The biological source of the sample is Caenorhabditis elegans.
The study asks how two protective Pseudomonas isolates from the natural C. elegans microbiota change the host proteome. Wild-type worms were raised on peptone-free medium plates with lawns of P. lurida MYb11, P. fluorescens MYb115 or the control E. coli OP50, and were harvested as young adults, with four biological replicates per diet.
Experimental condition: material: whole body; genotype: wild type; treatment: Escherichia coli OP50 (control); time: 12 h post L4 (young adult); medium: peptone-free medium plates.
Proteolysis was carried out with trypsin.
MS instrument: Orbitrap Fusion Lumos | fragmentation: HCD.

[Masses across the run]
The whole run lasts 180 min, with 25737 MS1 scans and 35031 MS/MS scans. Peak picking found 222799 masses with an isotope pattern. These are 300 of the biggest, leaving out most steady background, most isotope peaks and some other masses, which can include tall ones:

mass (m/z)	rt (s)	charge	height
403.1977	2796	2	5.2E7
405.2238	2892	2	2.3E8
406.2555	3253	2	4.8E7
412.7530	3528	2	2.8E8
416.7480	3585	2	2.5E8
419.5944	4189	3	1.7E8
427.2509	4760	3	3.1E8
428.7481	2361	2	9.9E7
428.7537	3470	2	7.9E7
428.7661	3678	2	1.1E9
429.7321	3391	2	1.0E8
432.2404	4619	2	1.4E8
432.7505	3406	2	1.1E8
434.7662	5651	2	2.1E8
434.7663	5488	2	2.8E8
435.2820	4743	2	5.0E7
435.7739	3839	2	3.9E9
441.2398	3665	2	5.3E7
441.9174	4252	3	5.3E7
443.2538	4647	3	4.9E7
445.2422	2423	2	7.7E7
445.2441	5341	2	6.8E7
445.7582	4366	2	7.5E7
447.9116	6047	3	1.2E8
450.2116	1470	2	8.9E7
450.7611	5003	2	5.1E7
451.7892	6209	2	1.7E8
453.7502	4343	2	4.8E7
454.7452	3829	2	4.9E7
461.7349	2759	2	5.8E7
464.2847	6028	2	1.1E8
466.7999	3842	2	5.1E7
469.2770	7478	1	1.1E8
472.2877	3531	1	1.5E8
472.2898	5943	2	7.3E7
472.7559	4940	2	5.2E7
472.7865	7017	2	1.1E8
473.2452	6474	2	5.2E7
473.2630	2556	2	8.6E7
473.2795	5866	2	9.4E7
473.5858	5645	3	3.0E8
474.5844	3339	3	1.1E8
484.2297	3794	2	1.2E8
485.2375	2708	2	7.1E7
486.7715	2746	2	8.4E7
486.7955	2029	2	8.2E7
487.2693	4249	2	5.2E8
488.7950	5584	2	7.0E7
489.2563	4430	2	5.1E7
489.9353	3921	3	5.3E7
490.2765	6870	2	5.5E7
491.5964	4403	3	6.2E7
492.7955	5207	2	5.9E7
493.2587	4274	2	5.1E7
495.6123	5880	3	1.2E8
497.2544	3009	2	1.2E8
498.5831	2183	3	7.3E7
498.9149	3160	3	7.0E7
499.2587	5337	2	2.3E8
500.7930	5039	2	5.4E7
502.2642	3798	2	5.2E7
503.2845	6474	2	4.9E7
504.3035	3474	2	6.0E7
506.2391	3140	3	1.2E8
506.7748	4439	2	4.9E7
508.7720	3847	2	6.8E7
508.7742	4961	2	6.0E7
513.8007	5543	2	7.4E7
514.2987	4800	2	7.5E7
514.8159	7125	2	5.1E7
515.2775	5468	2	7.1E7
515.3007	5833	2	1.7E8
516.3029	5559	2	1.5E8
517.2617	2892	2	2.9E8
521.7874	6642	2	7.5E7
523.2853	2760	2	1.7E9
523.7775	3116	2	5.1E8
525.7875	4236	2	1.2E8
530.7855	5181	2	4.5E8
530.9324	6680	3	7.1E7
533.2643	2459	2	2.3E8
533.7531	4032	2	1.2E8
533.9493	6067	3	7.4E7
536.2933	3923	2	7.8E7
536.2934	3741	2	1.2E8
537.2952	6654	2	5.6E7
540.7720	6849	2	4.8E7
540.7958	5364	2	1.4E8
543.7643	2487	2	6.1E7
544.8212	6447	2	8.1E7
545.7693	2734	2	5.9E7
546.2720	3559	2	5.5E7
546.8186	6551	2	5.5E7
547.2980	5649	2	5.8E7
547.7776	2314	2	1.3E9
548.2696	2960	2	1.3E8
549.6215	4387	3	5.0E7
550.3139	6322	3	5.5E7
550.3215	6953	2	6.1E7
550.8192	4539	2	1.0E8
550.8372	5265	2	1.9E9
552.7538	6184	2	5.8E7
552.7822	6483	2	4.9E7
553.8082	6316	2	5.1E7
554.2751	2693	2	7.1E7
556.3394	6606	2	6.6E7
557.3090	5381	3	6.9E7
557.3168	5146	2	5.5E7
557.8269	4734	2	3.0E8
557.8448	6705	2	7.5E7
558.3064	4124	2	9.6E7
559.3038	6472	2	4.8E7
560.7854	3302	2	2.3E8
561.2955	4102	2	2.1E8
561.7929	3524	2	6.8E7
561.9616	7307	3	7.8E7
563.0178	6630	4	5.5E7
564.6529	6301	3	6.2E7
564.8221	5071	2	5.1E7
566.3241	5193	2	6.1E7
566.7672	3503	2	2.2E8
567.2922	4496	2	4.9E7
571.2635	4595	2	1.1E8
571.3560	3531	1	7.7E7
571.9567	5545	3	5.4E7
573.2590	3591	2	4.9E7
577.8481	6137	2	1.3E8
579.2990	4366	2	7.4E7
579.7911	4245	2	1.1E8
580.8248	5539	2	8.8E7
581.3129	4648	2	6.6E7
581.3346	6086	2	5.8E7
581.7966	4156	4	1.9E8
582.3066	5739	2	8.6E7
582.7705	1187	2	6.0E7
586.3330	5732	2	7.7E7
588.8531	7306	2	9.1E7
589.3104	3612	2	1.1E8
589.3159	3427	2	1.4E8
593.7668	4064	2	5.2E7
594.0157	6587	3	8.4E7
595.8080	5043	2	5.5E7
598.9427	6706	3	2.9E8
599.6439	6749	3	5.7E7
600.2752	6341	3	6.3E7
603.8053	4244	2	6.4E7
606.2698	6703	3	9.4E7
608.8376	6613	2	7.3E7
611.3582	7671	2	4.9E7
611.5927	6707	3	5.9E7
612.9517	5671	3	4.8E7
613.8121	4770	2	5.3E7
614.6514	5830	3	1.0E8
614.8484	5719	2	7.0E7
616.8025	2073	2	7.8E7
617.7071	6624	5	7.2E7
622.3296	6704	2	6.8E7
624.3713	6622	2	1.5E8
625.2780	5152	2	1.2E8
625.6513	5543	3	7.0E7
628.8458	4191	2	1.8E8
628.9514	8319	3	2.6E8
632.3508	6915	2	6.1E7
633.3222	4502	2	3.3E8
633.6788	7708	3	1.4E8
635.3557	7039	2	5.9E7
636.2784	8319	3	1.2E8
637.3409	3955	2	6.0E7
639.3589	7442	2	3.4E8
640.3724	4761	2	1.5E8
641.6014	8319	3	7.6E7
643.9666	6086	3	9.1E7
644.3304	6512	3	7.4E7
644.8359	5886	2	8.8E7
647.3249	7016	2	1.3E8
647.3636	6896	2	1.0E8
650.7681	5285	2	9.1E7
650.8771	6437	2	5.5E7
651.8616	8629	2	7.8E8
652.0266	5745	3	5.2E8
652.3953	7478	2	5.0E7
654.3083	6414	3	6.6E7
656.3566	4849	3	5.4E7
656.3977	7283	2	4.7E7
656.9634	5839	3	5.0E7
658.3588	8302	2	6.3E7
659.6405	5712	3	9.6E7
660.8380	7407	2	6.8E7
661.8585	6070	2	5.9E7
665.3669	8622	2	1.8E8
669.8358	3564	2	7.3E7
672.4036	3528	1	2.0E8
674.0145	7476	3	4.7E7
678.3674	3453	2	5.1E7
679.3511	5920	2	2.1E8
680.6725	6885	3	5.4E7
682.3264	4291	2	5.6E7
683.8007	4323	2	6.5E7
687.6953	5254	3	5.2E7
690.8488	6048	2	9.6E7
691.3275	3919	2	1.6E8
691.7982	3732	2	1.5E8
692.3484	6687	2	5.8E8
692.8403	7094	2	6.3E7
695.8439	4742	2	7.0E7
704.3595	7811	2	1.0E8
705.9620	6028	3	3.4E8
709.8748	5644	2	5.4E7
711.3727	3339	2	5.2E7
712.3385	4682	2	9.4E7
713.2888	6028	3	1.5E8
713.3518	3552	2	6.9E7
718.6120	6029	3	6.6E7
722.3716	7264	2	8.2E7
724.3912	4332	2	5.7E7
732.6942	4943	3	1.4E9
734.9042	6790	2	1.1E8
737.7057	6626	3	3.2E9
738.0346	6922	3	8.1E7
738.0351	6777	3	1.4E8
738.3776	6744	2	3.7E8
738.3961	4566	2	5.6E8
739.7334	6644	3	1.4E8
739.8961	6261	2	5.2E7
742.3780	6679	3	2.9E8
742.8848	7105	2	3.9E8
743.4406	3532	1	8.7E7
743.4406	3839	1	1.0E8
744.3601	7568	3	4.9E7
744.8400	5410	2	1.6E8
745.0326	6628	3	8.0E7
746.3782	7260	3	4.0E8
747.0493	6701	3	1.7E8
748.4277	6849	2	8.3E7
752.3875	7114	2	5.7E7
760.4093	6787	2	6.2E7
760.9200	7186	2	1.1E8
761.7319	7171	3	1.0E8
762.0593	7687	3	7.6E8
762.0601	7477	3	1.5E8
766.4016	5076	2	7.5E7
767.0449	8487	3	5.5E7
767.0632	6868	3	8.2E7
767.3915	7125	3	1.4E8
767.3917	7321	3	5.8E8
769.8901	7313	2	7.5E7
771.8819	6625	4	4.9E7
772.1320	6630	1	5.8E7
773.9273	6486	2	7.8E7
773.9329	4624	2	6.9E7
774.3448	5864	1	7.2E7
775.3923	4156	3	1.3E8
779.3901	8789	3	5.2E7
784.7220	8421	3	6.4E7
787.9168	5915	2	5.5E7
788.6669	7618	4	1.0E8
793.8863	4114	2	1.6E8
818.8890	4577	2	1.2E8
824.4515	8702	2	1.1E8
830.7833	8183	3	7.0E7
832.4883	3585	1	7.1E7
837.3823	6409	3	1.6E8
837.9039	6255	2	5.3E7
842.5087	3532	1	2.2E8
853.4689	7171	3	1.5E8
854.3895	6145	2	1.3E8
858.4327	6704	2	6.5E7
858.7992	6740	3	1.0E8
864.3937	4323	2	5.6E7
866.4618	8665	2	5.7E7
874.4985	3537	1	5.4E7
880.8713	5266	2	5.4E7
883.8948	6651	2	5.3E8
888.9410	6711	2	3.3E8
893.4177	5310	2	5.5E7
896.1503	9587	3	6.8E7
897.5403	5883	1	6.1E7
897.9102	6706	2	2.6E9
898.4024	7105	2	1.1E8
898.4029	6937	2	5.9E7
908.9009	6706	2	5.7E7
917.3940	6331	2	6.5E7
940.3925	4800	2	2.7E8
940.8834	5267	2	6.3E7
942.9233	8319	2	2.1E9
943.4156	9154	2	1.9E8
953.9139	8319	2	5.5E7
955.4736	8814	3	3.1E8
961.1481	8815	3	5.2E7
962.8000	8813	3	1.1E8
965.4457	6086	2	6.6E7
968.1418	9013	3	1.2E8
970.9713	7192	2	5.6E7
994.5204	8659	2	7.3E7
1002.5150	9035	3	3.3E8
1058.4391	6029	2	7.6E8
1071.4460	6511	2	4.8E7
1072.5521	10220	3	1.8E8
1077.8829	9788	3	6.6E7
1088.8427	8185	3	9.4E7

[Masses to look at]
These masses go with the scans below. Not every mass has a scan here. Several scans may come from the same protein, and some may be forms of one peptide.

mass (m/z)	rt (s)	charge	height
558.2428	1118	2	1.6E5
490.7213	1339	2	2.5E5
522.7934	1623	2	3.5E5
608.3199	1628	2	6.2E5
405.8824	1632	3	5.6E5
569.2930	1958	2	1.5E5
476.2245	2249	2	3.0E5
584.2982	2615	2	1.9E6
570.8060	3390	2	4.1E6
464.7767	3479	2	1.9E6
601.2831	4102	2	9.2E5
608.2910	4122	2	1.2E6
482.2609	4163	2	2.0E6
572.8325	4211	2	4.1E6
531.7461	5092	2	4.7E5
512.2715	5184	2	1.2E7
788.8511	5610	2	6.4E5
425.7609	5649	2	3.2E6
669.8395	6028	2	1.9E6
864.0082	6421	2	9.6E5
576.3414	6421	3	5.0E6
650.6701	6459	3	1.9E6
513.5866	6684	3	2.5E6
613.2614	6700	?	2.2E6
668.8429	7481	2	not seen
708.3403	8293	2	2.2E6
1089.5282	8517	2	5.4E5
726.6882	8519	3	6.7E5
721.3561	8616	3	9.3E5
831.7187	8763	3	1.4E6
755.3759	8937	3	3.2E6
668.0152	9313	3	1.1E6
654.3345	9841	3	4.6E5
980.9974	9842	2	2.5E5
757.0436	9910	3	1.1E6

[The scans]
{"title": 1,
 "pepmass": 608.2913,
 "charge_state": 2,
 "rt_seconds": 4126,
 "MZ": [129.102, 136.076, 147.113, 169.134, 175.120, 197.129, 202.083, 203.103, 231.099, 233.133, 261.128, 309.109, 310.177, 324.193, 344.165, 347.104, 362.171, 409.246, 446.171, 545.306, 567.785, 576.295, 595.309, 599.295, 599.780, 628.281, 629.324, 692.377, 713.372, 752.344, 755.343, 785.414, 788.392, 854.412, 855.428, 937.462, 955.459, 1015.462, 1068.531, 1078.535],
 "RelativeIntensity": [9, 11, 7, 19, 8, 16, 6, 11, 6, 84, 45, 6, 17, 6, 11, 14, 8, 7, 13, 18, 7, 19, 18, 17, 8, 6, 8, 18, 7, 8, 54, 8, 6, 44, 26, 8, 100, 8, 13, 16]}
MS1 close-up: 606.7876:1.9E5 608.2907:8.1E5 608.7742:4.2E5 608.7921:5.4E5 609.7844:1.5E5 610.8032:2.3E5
Suggested sequence: M(+15.99)LTVC(+57.02)GEVYK (near certain)
Marked peaks: 129.102 y1-H2O; 136.076 immonium Y; 147.113 y1; 197.129 b2-CH4SO; 233.133 a2; 261.128 b2; 310.177 y2; 344.165 b3-H2O; 347.104 C(+57.02)GE internal; 362.171 b3; 409.246 y3; 446.171 VC(+57.02)GE internal; 576.295 prec-CH4SO++; 595.309 y5; 599.780 prec-NH3++; 755.343 y6; 854.412 y7; 955.459 y8

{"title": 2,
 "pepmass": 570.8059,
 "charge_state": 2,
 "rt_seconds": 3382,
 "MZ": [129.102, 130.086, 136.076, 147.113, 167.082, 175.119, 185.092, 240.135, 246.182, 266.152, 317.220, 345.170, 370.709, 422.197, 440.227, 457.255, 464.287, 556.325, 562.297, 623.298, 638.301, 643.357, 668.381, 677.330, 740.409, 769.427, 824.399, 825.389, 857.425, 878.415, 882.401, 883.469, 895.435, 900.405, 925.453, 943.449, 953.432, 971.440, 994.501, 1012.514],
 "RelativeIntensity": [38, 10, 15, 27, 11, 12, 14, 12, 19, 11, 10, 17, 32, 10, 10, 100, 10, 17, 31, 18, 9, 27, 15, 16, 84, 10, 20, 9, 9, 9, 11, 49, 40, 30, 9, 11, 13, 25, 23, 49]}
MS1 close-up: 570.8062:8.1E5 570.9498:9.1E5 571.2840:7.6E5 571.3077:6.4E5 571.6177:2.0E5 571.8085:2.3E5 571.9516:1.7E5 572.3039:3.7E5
Suggested sequence: KENTGFFAVK (near certain)
Marked peaks: 129.102 y1-H2O; 130.086 y1-NH3; 147.113 y1; 240.135 b2-H2O; 246.182 y2; 317.220 y3; 464.287 y4; 562.297 prec-NH3++; 668.381 y6; 677.330 b6; 769.427 y7; 824.399 b7; 878.415 b8-NH3; 883.469 y8; 895.435 b8; 994.501 b9; 1012.514 y9
Likely co-fragmented peptide: HPQPYYGGAPSVPANR/3 at m/z 570.95, with 175.119 y1; 457.255 y4; 556.325 y5; 623.298 b5; 643.357 y6; 740.409 y7; 900.405 b8; 971.440 b9

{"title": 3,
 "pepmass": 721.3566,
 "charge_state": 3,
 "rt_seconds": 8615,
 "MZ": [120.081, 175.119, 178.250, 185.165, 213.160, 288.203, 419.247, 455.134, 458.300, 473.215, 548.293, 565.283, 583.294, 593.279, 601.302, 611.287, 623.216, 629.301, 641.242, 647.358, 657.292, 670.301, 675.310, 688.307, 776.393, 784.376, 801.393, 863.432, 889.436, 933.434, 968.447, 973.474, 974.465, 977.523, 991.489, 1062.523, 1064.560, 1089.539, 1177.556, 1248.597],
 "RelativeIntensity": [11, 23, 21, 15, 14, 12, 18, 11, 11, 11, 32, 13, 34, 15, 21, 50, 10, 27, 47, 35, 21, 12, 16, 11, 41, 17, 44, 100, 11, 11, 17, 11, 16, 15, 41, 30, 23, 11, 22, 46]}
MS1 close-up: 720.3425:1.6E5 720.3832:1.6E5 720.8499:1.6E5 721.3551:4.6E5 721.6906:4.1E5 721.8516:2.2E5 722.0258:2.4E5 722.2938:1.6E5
Suggested sequence: ISQWTNAIADAQSEVEMLR (near certain)
Marked peaks: 175.119 y1; 288.203 y2; 419.247 y3; 473.215 WTNA internal; 548.293 y4; 647.358 y5; 776.393 y6; 784.376 b7-NH3; 801.393 b7; 863.432 y7; 973.474 y8-H2O; 974.465 y8-NH3; 991.489 y8; 1062.523 y9; 1177.556 y10; 1248.597 y11

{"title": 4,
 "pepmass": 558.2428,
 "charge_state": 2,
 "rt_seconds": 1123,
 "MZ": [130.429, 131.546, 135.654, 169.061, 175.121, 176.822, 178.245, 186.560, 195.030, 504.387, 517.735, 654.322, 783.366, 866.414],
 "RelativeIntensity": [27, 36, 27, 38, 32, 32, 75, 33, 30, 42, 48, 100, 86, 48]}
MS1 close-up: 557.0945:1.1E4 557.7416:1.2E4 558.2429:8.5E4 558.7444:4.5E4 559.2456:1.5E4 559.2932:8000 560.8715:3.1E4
Suggested sequence: ANM(+15.99)ESTYQR (very likely)
Marked peaks: 169.061 b2-NH3; 175.121 y1; 654.322 y5; 783.366 y6

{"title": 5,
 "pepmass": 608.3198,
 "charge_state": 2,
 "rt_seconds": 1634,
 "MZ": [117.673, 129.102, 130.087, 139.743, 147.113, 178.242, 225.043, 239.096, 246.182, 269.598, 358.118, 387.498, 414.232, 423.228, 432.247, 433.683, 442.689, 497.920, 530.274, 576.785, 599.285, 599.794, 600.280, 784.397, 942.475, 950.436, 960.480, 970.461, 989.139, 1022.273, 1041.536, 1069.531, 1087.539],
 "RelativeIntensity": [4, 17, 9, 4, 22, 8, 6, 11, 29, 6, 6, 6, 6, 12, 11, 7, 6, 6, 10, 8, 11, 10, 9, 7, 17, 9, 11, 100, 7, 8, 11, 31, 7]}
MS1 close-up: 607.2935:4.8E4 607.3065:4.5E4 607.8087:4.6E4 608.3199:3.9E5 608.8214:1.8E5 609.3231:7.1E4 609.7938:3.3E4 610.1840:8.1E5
Suggested sequence: GVVDRQEGEVK (near certain)
Marked peaks: 129.102 a2; 130.087 y1-NH3; 147.113 y1; 246.182 y2; 414.232 y4-H2O; 423.228 y7++; 432.247 y4; 530.274 y9++; 784.397 b7; 942.475 y8-H2O; 960.480 y8; 970.461 b9; 1041.536 y9-H2O; 1069.531 b10

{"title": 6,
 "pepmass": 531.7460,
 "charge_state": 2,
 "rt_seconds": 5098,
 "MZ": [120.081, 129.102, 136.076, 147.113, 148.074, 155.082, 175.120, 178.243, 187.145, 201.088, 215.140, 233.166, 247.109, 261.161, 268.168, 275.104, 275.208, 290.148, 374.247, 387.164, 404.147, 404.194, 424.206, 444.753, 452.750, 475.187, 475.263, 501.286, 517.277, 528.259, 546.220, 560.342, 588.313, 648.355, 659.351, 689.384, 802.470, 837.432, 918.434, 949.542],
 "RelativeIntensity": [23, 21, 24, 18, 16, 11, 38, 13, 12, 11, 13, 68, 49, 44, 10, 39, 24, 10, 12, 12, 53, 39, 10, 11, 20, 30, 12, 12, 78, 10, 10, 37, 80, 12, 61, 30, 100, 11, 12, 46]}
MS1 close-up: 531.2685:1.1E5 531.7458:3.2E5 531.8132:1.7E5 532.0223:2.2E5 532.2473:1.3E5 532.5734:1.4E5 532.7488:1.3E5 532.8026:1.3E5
Suggested sequence: (-17.03)-QYEAALNDR (near certain)
Marked peaks: 136.076 immonium Y; 175.120 y1; 201.088 EA internal; 247.109 a2; 275.104 b2; 290.148 y2; 387.164 y3-NH3; 404.147 b3; 404.194 y3; 475.187 b4; 517.277 y4; 546.220 b5; 588.313 y5; 659.351 y6

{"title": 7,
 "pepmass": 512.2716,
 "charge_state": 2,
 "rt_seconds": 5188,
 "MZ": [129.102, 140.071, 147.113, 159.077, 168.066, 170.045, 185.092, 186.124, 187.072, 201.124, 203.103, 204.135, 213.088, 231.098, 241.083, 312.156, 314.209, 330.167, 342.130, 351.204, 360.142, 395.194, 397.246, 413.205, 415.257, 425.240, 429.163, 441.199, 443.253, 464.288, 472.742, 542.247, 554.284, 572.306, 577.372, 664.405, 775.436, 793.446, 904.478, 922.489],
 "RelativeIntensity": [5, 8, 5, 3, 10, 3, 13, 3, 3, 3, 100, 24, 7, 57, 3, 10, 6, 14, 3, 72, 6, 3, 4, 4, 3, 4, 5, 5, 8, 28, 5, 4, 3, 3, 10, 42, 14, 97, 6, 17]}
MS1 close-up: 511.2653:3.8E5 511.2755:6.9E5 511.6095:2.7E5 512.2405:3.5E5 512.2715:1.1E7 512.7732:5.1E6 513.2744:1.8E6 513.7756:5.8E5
Suggested sequence: TEESLIFGK (near certain)
Marked peaks: 129.102 y1-H2O; 147.113 y1; 186.124 y2-H2O; 201.124 SL internal; 203.103 a2; 204.135 y2; 213.088 b2-H2O; 231.098 b2; 312.156 ESL-H2O internal; 314.209 SLI internal; 330.167 ESL internal; 342.130 b3-H2O; 351.204 y3; 360.142 b3; 429.163 b4-H2O; 443.253 ESLI internal; 464.288 y4; 542.247 b5-H2O; 577.372 y5; 664.405 y6; 775.436 y7-H2O; 793.446 y7; 904.478 y8-H2O; 922.489 y8

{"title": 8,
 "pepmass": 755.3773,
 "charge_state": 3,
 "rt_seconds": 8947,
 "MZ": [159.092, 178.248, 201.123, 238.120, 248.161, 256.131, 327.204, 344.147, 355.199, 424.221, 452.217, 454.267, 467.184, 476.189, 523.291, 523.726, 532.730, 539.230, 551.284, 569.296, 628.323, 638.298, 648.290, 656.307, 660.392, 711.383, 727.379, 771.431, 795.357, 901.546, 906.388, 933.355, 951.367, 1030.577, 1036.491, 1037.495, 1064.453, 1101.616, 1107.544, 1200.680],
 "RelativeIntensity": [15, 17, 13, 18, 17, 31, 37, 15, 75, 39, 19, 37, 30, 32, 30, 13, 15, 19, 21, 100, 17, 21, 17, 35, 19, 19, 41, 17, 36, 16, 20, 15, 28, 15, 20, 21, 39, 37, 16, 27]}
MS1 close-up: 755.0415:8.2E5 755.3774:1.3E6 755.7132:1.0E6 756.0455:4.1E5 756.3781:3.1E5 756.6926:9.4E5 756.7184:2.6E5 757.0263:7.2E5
Suggested sequence: M(+15.99)REEC(+57.02)QTLVAELQALLDTK (very likely)
Marked peaks: 248.161 y2; 467.184 b7-H2O++; 476.189 b7++; 523.726 b8-H2O++; 532.730 b8++; 660.392 y6; 771.431 y7-NH3; 901.546 y8; 933.355 b7-H2O; 951.367 b7; 1030.577 y9; 1064.453 b8; 1101.616 y10; 1200.680 y11
Likely co-fragmented peptide: VEDVTQSVANLALQFGDDDVK/3 at m/z 755.04, with 344.147 b3; 648.290 y6; 795.357 y7; 1036.491 y9

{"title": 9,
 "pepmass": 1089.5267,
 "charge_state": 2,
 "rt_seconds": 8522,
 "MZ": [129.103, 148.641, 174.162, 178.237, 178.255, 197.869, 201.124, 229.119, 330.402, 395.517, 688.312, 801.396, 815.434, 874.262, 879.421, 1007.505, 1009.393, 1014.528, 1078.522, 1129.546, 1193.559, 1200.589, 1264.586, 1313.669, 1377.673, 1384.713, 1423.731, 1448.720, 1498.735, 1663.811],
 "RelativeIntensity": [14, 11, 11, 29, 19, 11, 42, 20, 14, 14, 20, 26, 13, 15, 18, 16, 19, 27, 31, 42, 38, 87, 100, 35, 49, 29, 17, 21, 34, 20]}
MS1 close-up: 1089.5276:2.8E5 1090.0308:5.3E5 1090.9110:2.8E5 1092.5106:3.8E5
Compared with scan 3, this peptide measures about 15.99 Da heavier. The peaks in common include that scan's b7. Moved by the same mass: that scan's y7 to 879.421, y9 to 1078.522, y10 to 1193.559, y11 to 1264.586.
Suggested sequence: ISQWTNAIADAQSEVEM(+15.99)LR (very likely)
Marked peaks: 201.124 b2; 229.119 EV internal; 801.396 b7; 815.434 y7-CH4SO; 879.421 y7; 1014.528 y9-CH4SO; 1078.522 y9; 1129.546 y10-CH4SO; 1193.559 y10; 1200.589 y11-CH4SO; 1264.586 y11; 1313.669 y12-CH4SO; 1377.673 y12; 1384.713 y13-CH4SO; 1448.720 y13; 1663.811 y15

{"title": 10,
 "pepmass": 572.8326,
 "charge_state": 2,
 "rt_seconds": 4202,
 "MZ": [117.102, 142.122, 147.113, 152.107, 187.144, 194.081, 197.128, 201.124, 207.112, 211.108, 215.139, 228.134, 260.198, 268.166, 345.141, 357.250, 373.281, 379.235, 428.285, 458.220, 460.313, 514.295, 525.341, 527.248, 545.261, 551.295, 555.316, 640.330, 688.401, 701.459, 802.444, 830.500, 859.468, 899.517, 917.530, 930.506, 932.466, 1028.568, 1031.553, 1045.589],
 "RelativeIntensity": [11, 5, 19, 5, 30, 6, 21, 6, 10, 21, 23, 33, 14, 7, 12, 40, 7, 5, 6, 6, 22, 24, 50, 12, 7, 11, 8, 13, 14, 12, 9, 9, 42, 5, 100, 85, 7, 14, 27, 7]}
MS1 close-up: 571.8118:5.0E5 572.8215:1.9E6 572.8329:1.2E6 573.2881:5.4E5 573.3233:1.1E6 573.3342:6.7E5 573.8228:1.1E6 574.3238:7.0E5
Suggested sequence: VQSEQISIIK (near certain)
Marked peaks: 147.113 y1; 211.108 b2-NH3; 228.134 b2; 260.198 y2; 345.141 QSE internal; 373.281 y3; 460.313 y4; 514.295 y9-H2O++; 701.459 y6; 830.500 y7; 899.517 y8-H2O; 917.530 y8; 1028.568 y9-NH3; 1045.589 y9
Likely co-fragmented peptide: LTAGNYPAPLK/2 at m/z 572.82, with 215.139 b2; 357.250 y3; 428.285 y4; 525.341 y5; 688.401 y6; 802.444 y7; 859.468 y8; 930.506 y9; 1031.553 y10

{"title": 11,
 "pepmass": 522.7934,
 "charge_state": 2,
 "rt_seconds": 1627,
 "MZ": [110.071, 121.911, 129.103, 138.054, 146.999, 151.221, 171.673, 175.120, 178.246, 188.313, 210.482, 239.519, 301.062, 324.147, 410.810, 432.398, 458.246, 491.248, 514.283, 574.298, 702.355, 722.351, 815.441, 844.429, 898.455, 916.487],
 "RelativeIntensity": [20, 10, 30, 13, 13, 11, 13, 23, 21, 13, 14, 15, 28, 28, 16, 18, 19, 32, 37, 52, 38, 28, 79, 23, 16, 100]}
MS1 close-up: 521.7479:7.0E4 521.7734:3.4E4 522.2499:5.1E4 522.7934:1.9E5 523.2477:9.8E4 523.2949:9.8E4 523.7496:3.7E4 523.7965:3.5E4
Suggested sequence: KTLQGLNDR (near certain)
Marked peaks: 175.120 y1; 514.283 prec-NH3++; 574.298 y5; 702.355 y6; 815.441 y7; 916.487 y8

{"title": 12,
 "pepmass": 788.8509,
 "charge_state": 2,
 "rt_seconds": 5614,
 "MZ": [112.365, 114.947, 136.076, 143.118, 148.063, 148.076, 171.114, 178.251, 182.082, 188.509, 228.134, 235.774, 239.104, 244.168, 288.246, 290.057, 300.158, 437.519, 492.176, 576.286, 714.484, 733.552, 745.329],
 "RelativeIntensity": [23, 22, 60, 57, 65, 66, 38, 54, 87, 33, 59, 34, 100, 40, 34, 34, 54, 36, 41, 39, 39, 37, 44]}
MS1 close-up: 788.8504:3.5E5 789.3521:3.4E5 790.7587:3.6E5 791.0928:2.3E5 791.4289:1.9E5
Suggested sequence: AVESM(+15.99)QTYLNNAGY (very likely)
Marked peaks: 136.076 immonium Y; 143.118 a2; 171.114 b2; 182.082 y1; 239.104 y2; 300.158 b3; 492.176 ESM(+15.99)Q internal; 745.329 b7-H2O

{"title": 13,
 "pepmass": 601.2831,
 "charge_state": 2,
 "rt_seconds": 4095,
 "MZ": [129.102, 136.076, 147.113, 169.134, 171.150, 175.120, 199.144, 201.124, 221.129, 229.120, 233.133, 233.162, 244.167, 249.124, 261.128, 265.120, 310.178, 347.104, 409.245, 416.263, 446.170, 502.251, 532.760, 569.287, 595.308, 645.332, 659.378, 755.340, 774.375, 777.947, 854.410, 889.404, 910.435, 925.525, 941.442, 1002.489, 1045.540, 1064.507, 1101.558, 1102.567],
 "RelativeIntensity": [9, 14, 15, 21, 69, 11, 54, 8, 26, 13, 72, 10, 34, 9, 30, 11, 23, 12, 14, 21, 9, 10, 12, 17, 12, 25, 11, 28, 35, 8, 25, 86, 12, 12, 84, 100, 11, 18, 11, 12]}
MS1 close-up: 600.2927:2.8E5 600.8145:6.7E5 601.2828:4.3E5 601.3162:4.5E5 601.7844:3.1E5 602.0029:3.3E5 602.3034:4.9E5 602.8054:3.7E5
Suggested sequence: M(+15.99)LSVC(+57.02)GEVYK (near certain)
Marked peaks: 129.102 y1-H2O; 136.076 immonium Y; 147.113 y1; 233.133 a2; 261.128 b2; 310.178 y2; 347.104 C(+57.02)GE internal; 409.245 y3; 446.170 VC(+57.02)GE internal; 569.287 prec-CH4SO++; 595.308 y5; 755.340 y6; 854.410 y7; 941.442 y8
Likely co-fragmented peptide: VVIDENDGALR/2 at m/z 600.81, with 175.120 y1; 199.144 b2; 416.263 y4; 645.332 y6; 774.375 y7; 889.404 y8; 1002.489 y9; 1101.558 y10

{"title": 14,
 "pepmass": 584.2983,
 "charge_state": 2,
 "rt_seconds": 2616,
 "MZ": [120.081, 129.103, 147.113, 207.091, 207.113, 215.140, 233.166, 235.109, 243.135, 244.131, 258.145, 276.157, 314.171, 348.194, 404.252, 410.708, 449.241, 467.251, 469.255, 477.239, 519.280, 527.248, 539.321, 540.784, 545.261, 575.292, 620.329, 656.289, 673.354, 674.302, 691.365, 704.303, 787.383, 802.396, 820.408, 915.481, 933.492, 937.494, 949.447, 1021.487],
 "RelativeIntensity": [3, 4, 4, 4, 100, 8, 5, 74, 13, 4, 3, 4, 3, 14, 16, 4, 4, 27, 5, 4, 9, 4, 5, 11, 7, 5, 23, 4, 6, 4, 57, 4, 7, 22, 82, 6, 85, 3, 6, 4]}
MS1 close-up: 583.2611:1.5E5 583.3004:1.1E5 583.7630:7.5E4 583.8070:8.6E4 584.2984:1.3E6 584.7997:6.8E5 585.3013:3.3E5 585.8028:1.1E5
Suggested sequence: SFLEATDKEK (near certain)
Marked peaks: 120.081 immonium F; 129.103 y1-H2O; 147.113 y1; 207.113 a2; 215.140 LE-CO internal; 235.109 b2; 243.135 LE internal; 244.131 DK internal; 258.145 y2-H2O; 276.157 y2; 314.171 LEA internal; 348.194 b3; 404.252 y3; 410.708 y7++; 449.241 a4; 467.251 y8++; 477.239 b4; 519.280 y4; 540.784 y9++; 575.292 prec-H2O++; 620.329 y5; 673.354 y6-H2O; 691.365 y6; 802.396 y7-H2O; 820.408 y7; 915.481 y8-H2O; 933.492 y8; 1021.487 b9

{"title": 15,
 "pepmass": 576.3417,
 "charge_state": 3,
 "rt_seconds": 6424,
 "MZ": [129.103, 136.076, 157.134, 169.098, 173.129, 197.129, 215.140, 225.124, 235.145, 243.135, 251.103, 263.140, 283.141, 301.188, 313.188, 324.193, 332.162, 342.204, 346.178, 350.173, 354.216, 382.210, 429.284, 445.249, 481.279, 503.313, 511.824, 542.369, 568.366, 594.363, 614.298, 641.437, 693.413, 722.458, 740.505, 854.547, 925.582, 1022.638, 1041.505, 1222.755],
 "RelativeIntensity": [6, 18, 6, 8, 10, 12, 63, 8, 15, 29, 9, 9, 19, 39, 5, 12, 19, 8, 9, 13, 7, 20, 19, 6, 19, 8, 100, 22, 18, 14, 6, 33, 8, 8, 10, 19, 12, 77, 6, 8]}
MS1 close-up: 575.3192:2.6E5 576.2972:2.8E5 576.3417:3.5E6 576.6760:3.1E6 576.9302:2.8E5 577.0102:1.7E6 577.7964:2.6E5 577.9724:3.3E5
Suggested sequence: EIVYSIPANVVIKPGK (near certain)
Marked peaks: 129.103 y1-H2O; 136.076 immonium Y; 169.098 PA internal; 215.140 a2; 225.124 b2-H2O; 235.145 VY-CO internal; 243.135 b2; 251.103 YS internal; 263.140 VY internal; 283.141 PAN internal; 301.188 y3; 313.188 NVV internal; 324.193 b3-H2O; 332.162 VYS-H2O internal; 342.204 b3; 350.173 VYS internal; 382.210 PANV internal; 429.284 y4; 481.279 PANVV internal; 503.313 y10-NH3++; 511.824 y10++; 542.369 y5; 568.366 y11++; 594.363 PANVVI internal; 641.437 y6; 693.413 y13++; 740.505 y7; 854.547 y8; 925.582 y9; 1022.638 y10; 1222.755 y12

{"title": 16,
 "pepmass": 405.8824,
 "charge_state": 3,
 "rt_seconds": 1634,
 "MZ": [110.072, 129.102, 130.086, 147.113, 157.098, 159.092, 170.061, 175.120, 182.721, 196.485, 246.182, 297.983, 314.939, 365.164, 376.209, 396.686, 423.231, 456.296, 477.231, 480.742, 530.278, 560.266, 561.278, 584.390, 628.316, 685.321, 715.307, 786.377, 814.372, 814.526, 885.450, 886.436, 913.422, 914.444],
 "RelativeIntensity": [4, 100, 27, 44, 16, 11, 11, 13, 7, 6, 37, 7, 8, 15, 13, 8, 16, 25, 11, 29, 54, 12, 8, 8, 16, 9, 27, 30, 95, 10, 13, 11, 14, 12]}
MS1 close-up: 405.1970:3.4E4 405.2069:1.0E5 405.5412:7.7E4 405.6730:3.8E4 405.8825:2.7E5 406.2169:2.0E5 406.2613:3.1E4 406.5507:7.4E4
The same neutral mass as scan 5, in a different charge state and at about the same time. Recurring here: scan 5's y1, y2, y7++ and y9++.
Suggested sequence: GVVDRQEGEVK (near certain)
Marked peaks: 129.102 a2; 130.086 y1-NH3; 147.113 y1; 157.098 b2; 246.182 y2; 423.231 y7++; 480.742 y8++; 530.278 y9++

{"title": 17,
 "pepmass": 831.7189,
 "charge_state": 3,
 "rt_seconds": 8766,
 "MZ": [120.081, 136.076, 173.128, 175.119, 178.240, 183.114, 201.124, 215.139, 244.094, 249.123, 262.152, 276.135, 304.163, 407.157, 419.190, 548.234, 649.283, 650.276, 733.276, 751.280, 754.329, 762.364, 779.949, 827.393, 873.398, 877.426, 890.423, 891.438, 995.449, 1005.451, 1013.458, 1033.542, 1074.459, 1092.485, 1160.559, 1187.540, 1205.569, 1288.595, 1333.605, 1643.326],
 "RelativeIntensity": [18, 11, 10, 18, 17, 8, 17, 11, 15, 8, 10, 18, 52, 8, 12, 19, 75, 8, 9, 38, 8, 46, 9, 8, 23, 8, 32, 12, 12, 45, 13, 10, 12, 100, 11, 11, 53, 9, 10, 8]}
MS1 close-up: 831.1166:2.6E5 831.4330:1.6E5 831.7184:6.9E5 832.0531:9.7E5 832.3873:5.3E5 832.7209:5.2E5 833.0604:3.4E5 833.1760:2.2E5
Suggested sequence: LSSTFYQDAFQLSDQLTEDER (near certain)
Marked peaks: 120.081 immonium F; 136.076 immonium Y; 173.128 a2; 175.119 y1; 183.114 b2-H2O; 201.124 b2; 215.139 LT internal; 244.094 QD internal; 249.123 TF internal; 276.135 FQ internal; 304.163 y2; 407.157 YQD internal; 419.190 y3; 548.234 y4; 649.283 y5; 762.364 y6; 827.393 b7; 873.398 y7-NH3; 890.423 y7; 995.449 b9-H2O; 1005.451 y8; 1013.458 b9; 1092.485 y9; 1205.569 y10; 1288.595 b11

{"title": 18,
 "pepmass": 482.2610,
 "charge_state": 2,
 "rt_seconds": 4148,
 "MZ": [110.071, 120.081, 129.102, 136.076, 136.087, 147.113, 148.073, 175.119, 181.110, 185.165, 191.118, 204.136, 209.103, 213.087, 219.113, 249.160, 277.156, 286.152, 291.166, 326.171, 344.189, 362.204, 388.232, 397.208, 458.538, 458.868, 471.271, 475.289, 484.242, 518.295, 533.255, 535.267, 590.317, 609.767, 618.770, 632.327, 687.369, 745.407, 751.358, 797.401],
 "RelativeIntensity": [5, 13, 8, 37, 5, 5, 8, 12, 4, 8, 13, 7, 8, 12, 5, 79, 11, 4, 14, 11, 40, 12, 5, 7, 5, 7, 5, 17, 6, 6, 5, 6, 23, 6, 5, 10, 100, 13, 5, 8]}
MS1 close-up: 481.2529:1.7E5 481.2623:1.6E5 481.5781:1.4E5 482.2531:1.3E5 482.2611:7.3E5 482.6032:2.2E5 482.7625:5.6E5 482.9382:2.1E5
Suggested sequence: YIPDLASGK (near certain)
Marked peaks: 129.102 y1-H2O; 136.076 immonium Y; 147.113 y1; 204.136 y2; 213.087 PD internal; 249.160 a2; 277.156 b2; 291.166 y3; 326.171 IPD internal; 344.189 y7++; 362.204 y4; 397.208 PDLA internal; 475.289 y5; 484.242 PDLAS internal; 590.317 y6; 687.369 y7

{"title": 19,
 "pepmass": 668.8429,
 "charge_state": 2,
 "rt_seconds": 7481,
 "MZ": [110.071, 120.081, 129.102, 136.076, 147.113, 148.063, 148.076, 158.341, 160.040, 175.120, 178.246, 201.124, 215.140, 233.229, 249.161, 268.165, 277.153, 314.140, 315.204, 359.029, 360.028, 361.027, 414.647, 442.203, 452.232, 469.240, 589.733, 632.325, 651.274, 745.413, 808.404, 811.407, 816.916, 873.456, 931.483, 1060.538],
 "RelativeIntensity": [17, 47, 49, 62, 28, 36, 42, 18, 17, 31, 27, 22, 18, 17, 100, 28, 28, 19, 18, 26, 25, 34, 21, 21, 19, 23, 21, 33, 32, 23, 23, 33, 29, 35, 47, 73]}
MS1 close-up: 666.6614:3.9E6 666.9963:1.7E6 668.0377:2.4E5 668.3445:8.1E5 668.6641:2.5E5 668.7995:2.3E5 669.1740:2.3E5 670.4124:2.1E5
Suggested sequence: YIEWLDEIQK (near certain)
Marked peaks: 129.102 y1-H2O; 136.076 immonium Y; 147.113 y1; 249.161 a2; 277.153 b2; 632.325 y5; 745.413 y6; 931.483 y7; 1060.538 y8

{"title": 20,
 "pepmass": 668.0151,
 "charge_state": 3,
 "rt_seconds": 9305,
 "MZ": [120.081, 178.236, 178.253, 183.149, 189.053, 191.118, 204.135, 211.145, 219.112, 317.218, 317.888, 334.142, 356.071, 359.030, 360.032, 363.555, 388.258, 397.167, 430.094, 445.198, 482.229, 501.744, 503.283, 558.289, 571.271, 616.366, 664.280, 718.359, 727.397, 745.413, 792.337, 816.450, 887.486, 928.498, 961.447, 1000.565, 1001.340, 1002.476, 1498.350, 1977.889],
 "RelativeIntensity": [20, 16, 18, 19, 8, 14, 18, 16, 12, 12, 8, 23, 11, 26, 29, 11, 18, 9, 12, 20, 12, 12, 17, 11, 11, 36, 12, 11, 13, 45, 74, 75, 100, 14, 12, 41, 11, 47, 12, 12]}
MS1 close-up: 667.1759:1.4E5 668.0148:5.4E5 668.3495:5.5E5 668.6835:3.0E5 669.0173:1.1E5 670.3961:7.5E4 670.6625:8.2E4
Suggested sequence: TLHKYPFILPHQQVDK plus a potassium ion in place of a proton (+37.956 Da), site not determined (toss-up)
Marked peaks: 120.081 immonium F; 445.198 y7++; 501.744 y8++; 558.289 y9++; 792.337 y6; 887.486 b7; 1000.565 b8; 1002.476 y8

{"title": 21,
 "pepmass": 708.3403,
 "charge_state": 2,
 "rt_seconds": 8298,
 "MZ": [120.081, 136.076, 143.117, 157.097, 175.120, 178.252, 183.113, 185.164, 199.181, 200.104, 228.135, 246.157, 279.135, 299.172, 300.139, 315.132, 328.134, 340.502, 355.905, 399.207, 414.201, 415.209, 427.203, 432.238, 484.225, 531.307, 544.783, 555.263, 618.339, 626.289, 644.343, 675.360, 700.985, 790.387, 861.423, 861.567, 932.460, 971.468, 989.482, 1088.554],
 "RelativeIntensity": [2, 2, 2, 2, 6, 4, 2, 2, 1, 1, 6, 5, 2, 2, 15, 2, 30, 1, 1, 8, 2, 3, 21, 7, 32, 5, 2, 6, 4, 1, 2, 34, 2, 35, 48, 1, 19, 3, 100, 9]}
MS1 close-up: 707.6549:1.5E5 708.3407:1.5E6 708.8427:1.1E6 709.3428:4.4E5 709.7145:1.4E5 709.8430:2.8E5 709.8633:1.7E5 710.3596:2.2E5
Suggested sequence: C(+39.99)AIVGAADGSVWAR (likely)
Marked peaks: 157.097 VG internal; 175.120 y1; 200.104 GAA internal; 228.135 VGA internal; 246.157 y2; 299.172 VGAA internal; 300.139 a3; 315.132 GAAD internal; 328.134 b3; 399.207 a4; 415.209 y3-NH3; 427.203 b4; 432.238 y3; 484.225 b5; 531.307 y4; 544.783 y11++; 555.263 b6; 618.339 y5; 675.360 y6; 790.387 y7; 861.423 y8; 932.460 y9; 971.468 y10-H2O; 989.482 y10; 1088.554 y11

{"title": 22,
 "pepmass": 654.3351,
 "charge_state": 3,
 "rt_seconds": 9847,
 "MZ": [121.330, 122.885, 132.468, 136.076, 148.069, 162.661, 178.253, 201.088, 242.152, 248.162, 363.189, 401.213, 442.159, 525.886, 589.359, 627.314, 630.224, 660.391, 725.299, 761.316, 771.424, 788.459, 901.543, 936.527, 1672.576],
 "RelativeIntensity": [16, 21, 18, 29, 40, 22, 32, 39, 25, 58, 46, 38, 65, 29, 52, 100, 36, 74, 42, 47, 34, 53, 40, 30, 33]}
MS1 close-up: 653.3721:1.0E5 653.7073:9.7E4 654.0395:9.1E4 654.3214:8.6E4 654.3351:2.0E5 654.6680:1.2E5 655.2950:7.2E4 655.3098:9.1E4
Relative to scan 8, the neutral mass is about 303.13 Da lighter. Recurring here: scan 8's y2, y6 and y8. Moved by the same mass: that scan's b8 to 761.316 (b6 here).
Suggested sequence: EEC(+57.02)QTLVAELQALLDTK (very likely)
Marked peaks: 201.088 AE internal; 242.152 LQ internal; 248.162 y2; 363.189 y3; 589.359 y5; 630.224 b5-H2O; 660.391 y6; 761.316 b6; 771.424 y7-NH3; 788.459 y7; 901.543 y8

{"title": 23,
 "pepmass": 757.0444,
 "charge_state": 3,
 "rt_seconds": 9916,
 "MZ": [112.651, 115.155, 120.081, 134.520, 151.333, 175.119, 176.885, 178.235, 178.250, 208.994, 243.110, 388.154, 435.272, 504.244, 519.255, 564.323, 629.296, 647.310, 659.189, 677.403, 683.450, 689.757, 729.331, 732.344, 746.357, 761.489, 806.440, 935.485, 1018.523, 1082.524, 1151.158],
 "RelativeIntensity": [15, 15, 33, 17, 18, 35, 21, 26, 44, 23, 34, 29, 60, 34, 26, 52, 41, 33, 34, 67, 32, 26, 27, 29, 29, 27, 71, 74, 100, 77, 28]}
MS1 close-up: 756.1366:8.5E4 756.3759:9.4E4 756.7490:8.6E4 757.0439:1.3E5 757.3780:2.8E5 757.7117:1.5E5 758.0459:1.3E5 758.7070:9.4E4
Suggested sequence: IDFQNQVQTLM(+15.99)EELEFLR (near certain)
Marked peaks: 120.081 immonium F; 175.119 y1; 243.110 QN internal; 435.272 y3; 504.244 b4; 564.323 y4; 677.403 y5; 729.331 b6-NH3; 746.357 b6; 806.440 y6; 935.485 y7; 1018.523 y8-CH4SO; 1082.524 y8

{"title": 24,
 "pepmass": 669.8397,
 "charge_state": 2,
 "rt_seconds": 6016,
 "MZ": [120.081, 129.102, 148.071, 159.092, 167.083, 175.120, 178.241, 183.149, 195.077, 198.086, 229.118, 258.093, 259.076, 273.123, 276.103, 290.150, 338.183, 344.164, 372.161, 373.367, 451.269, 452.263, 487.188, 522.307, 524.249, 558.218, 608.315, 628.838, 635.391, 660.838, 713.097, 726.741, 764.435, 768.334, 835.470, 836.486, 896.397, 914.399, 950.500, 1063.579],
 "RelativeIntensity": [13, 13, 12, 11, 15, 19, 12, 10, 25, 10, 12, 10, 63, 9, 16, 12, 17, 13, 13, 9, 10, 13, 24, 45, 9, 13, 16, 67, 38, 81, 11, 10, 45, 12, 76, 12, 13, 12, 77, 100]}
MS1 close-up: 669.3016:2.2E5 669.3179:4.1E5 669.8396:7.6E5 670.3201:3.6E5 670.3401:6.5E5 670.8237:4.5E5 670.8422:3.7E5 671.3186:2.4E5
Suggested sequence: QM(+15.99)LDAEIAIYR (near certain)
Marked peaks: 175.120 y1; 229.118 LD internal; 258.093 b2-H2O; 259.076 b2-NH3; 276.103 b2; 338.183 y2; 372.161 b3-NH3; 451.269 y3; 487.188 b4-NH3; 522.307 y4; 635.391 y5; 660.838 prec-H2O++; 764.435 y6; 835.470 y7; 950.500 y8; 1063.579 y9

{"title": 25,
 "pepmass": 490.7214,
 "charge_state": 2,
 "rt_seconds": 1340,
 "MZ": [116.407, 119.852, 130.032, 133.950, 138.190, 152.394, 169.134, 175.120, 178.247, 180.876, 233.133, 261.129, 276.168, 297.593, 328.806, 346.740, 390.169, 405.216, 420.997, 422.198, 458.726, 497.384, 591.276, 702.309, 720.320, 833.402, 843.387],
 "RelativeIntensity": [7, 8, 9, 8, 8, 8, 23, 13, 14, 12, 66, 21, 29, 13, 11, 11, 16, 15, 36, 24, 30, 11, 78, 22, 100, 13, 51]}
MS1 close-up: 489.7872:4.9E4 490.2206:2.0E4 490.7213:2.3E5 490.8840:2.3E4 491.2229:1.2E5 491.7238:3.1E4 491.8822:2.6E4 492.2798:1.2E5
Suggested sequence: M(+15.99)LEGEETR (near certain)
Marked peaks: 175.120 y1; 233.133 a2; 261.129 b2; 276.168 y2; 390.169 b3; 405.216 y3; 458.726 prec-CH4SO++; 591.276 y5; 702.309 y6-H2O; 720.320 y6; 833.402 y7

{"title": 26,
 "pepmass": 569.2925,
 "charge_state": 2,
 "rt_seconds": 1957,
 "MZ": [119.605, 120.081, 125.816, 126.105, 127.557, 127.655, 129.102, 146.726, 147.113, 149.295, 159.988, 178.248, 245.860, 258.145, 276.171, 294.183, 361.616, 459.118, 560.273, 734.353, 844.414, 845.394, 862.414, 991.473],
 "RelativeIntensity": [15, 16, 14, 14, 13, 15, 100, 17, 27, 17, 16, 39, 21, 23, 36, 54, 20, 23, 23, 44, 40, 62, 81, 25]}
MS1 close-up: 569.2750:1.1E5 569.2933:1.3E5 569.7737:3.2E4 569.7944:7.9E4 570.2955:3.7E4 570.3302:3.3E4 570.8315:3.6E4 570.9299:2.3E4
Suggested sequence: FKQLTDEEK (very likely)
Marked peaks: 120.081 immonium F; 129.102 y1-H2O; 147.113 y1; 258.145 y2-H2O; 276.171 b2; 734.353 y6; 844.414 b7-H2O; 845.394 b7-NH3; 862.414 b7; 991.473 b8

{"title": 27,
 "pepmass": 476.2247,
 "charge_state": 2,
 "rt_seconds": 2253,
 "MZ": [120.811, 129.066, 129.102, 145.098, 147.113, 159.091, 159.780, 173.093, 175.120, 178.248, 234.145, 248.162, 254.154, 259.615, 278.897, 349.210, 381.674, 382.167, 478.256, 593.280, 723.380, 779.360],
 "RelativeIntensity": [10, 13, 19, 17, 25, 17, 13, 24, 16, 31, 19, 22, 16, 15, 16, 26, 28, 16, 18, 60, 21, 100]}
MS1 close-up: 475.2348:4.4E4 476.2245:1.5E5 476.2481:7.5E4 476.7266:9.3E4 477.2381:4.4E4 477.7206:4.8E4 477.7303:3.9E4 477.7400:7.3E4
Suggested sequence: ATWDETTK (near certain)
Marked peaks: 129.102 y1-H2O; 145.098 a2; 147.113 y1; 159.091 immonium W; 173.093 b2; 248.162 y2; 349.210 y3; 381.674 y6-NH3++; 478.256 y4; 593.280 y5; 779.360 y6

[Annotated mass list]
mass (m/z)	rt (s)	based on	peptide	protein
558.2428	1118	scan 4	ANM(+15.99)ESTYQR	ifb-1
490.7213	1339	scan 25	M(+15.99)LEGEETR	ifb-1
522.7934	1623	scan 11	KTLQGLNDR	ifb-1
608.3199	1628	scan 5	GVVDRQEGEVK	npa-1
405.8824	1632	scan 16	GVVDRQEGEVK	npa-1
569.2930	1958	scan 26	FKQLTDEEK	ifb-1
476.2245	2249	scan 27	ATWDETTK	F54D5.7
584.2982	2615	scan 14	SFLEATDKEK	ifb-1
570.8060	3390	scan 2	KENTGFFAVK	pfn-1
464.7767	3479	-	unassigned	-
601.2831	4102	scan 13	M(+15.99)LSVC(+57.02)GEVYK	npa-1
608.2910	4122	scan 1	M(+15.99)LTVC(+57.02)GEVYK	npa-1
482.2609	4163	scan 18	YIPDLASGK	F54D5.7
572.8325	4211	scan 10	VQSEQISIIK	F54D5.7
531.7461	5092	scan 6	(-17.03)-QYEAALNDR	ifb-1
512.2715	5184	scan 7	TEESLIFGK	pfn-1
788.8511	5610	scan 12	AVESM(+15.99)QTYLNNAGY	pfn-1
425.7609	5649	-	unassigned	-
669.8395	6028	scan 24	QM(+15.99)LDAEIAIYR	ifb-1
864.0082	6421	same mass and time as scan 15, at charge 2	EIVYSIPANVVIKPGK	ifb-1
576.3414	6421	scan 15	EIVYSIPANVVIKPGK	ifb-1
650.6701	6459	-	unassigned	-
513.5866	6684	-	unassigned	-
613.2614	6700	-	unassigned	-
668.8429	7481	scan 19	YIEWLDEIQK	npa-1
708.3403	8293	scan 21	C(+39.99)AIVGAADGSVWAR (uncertain)	pfn-1, if the peptide is right
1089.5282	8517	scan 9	ISQWTNAIADAQSEVEM(+15.99)LR	ifb-1
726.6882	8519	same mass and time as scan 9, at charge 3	ISQWTNAIADAQSEVEM(+15.99)LR	ifb-1
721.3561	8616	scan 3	ISQWTNAIADAQSEVEMLR	ifb-1
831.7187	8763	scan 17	LSSTFYQDAFQLSDQLTEDER	F54D5.7
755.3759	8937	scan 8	M(+15.99)REEC(+57.02)QTLVAELQALLDTK	ifb-1
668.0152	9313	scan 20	TLHKYPFILPHQQVDK and a potassium ion in place of a proton (+37.956 Da), position not fixed by the fragments (only a guess)	C11D2.7, if the peptide is right
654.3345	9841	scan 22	EEC(+57.02)QTLVAELQALLDTK	ifb-1
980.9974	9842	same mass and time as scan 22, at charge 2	EEC(+57.02)QTLVAELQALLDTK	ifb-1
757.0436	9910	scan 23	IDFQNQVQTLM(+15.99)EELEFLR	ifb-1

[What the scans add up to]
- Scans 1, 5, 13, 16 and 19: 4 peptides of Nematode polyprotein allergen related, post-translationnally cleaved, the diverse 14.5 kDa cleavage products bind lipids and retinol (164.6 kD) (Npa-1) (npa-1, G5EF32). These scans cover residues 256-265, 364-374, 380-389 and 1169-1178 of its 1440 residues.
- Scans 2, 7 and 12: 3 peptides of Profilin-1 (pfn-1, Q9XW16). These scans cover residues 78-96 and 119-132 of its 132 residues. Scan 21 may belong here too.
- Scans 3, 4, 6, 8, 9, 11, 14, 15, 22, 23, 24, 25 and 26: 12 peptides of Intermediate filament protein ifb-1 (ifb-1, Q19289). These scans cover residues 73-91, 184-202, 205-213, 241-258, 327-335, 379-387, 394-423, 425-432 and 517-532 of its 589 residues.
- Scans 10, 17, 18 and 27: 4 peptides of Probable glutaryl-CoA dehydrogenase, mitochondrial (F54D5.7, Q20772). These scans cover residues 17-37, 136-144, 167-174 and 336-345 of its 409 residues.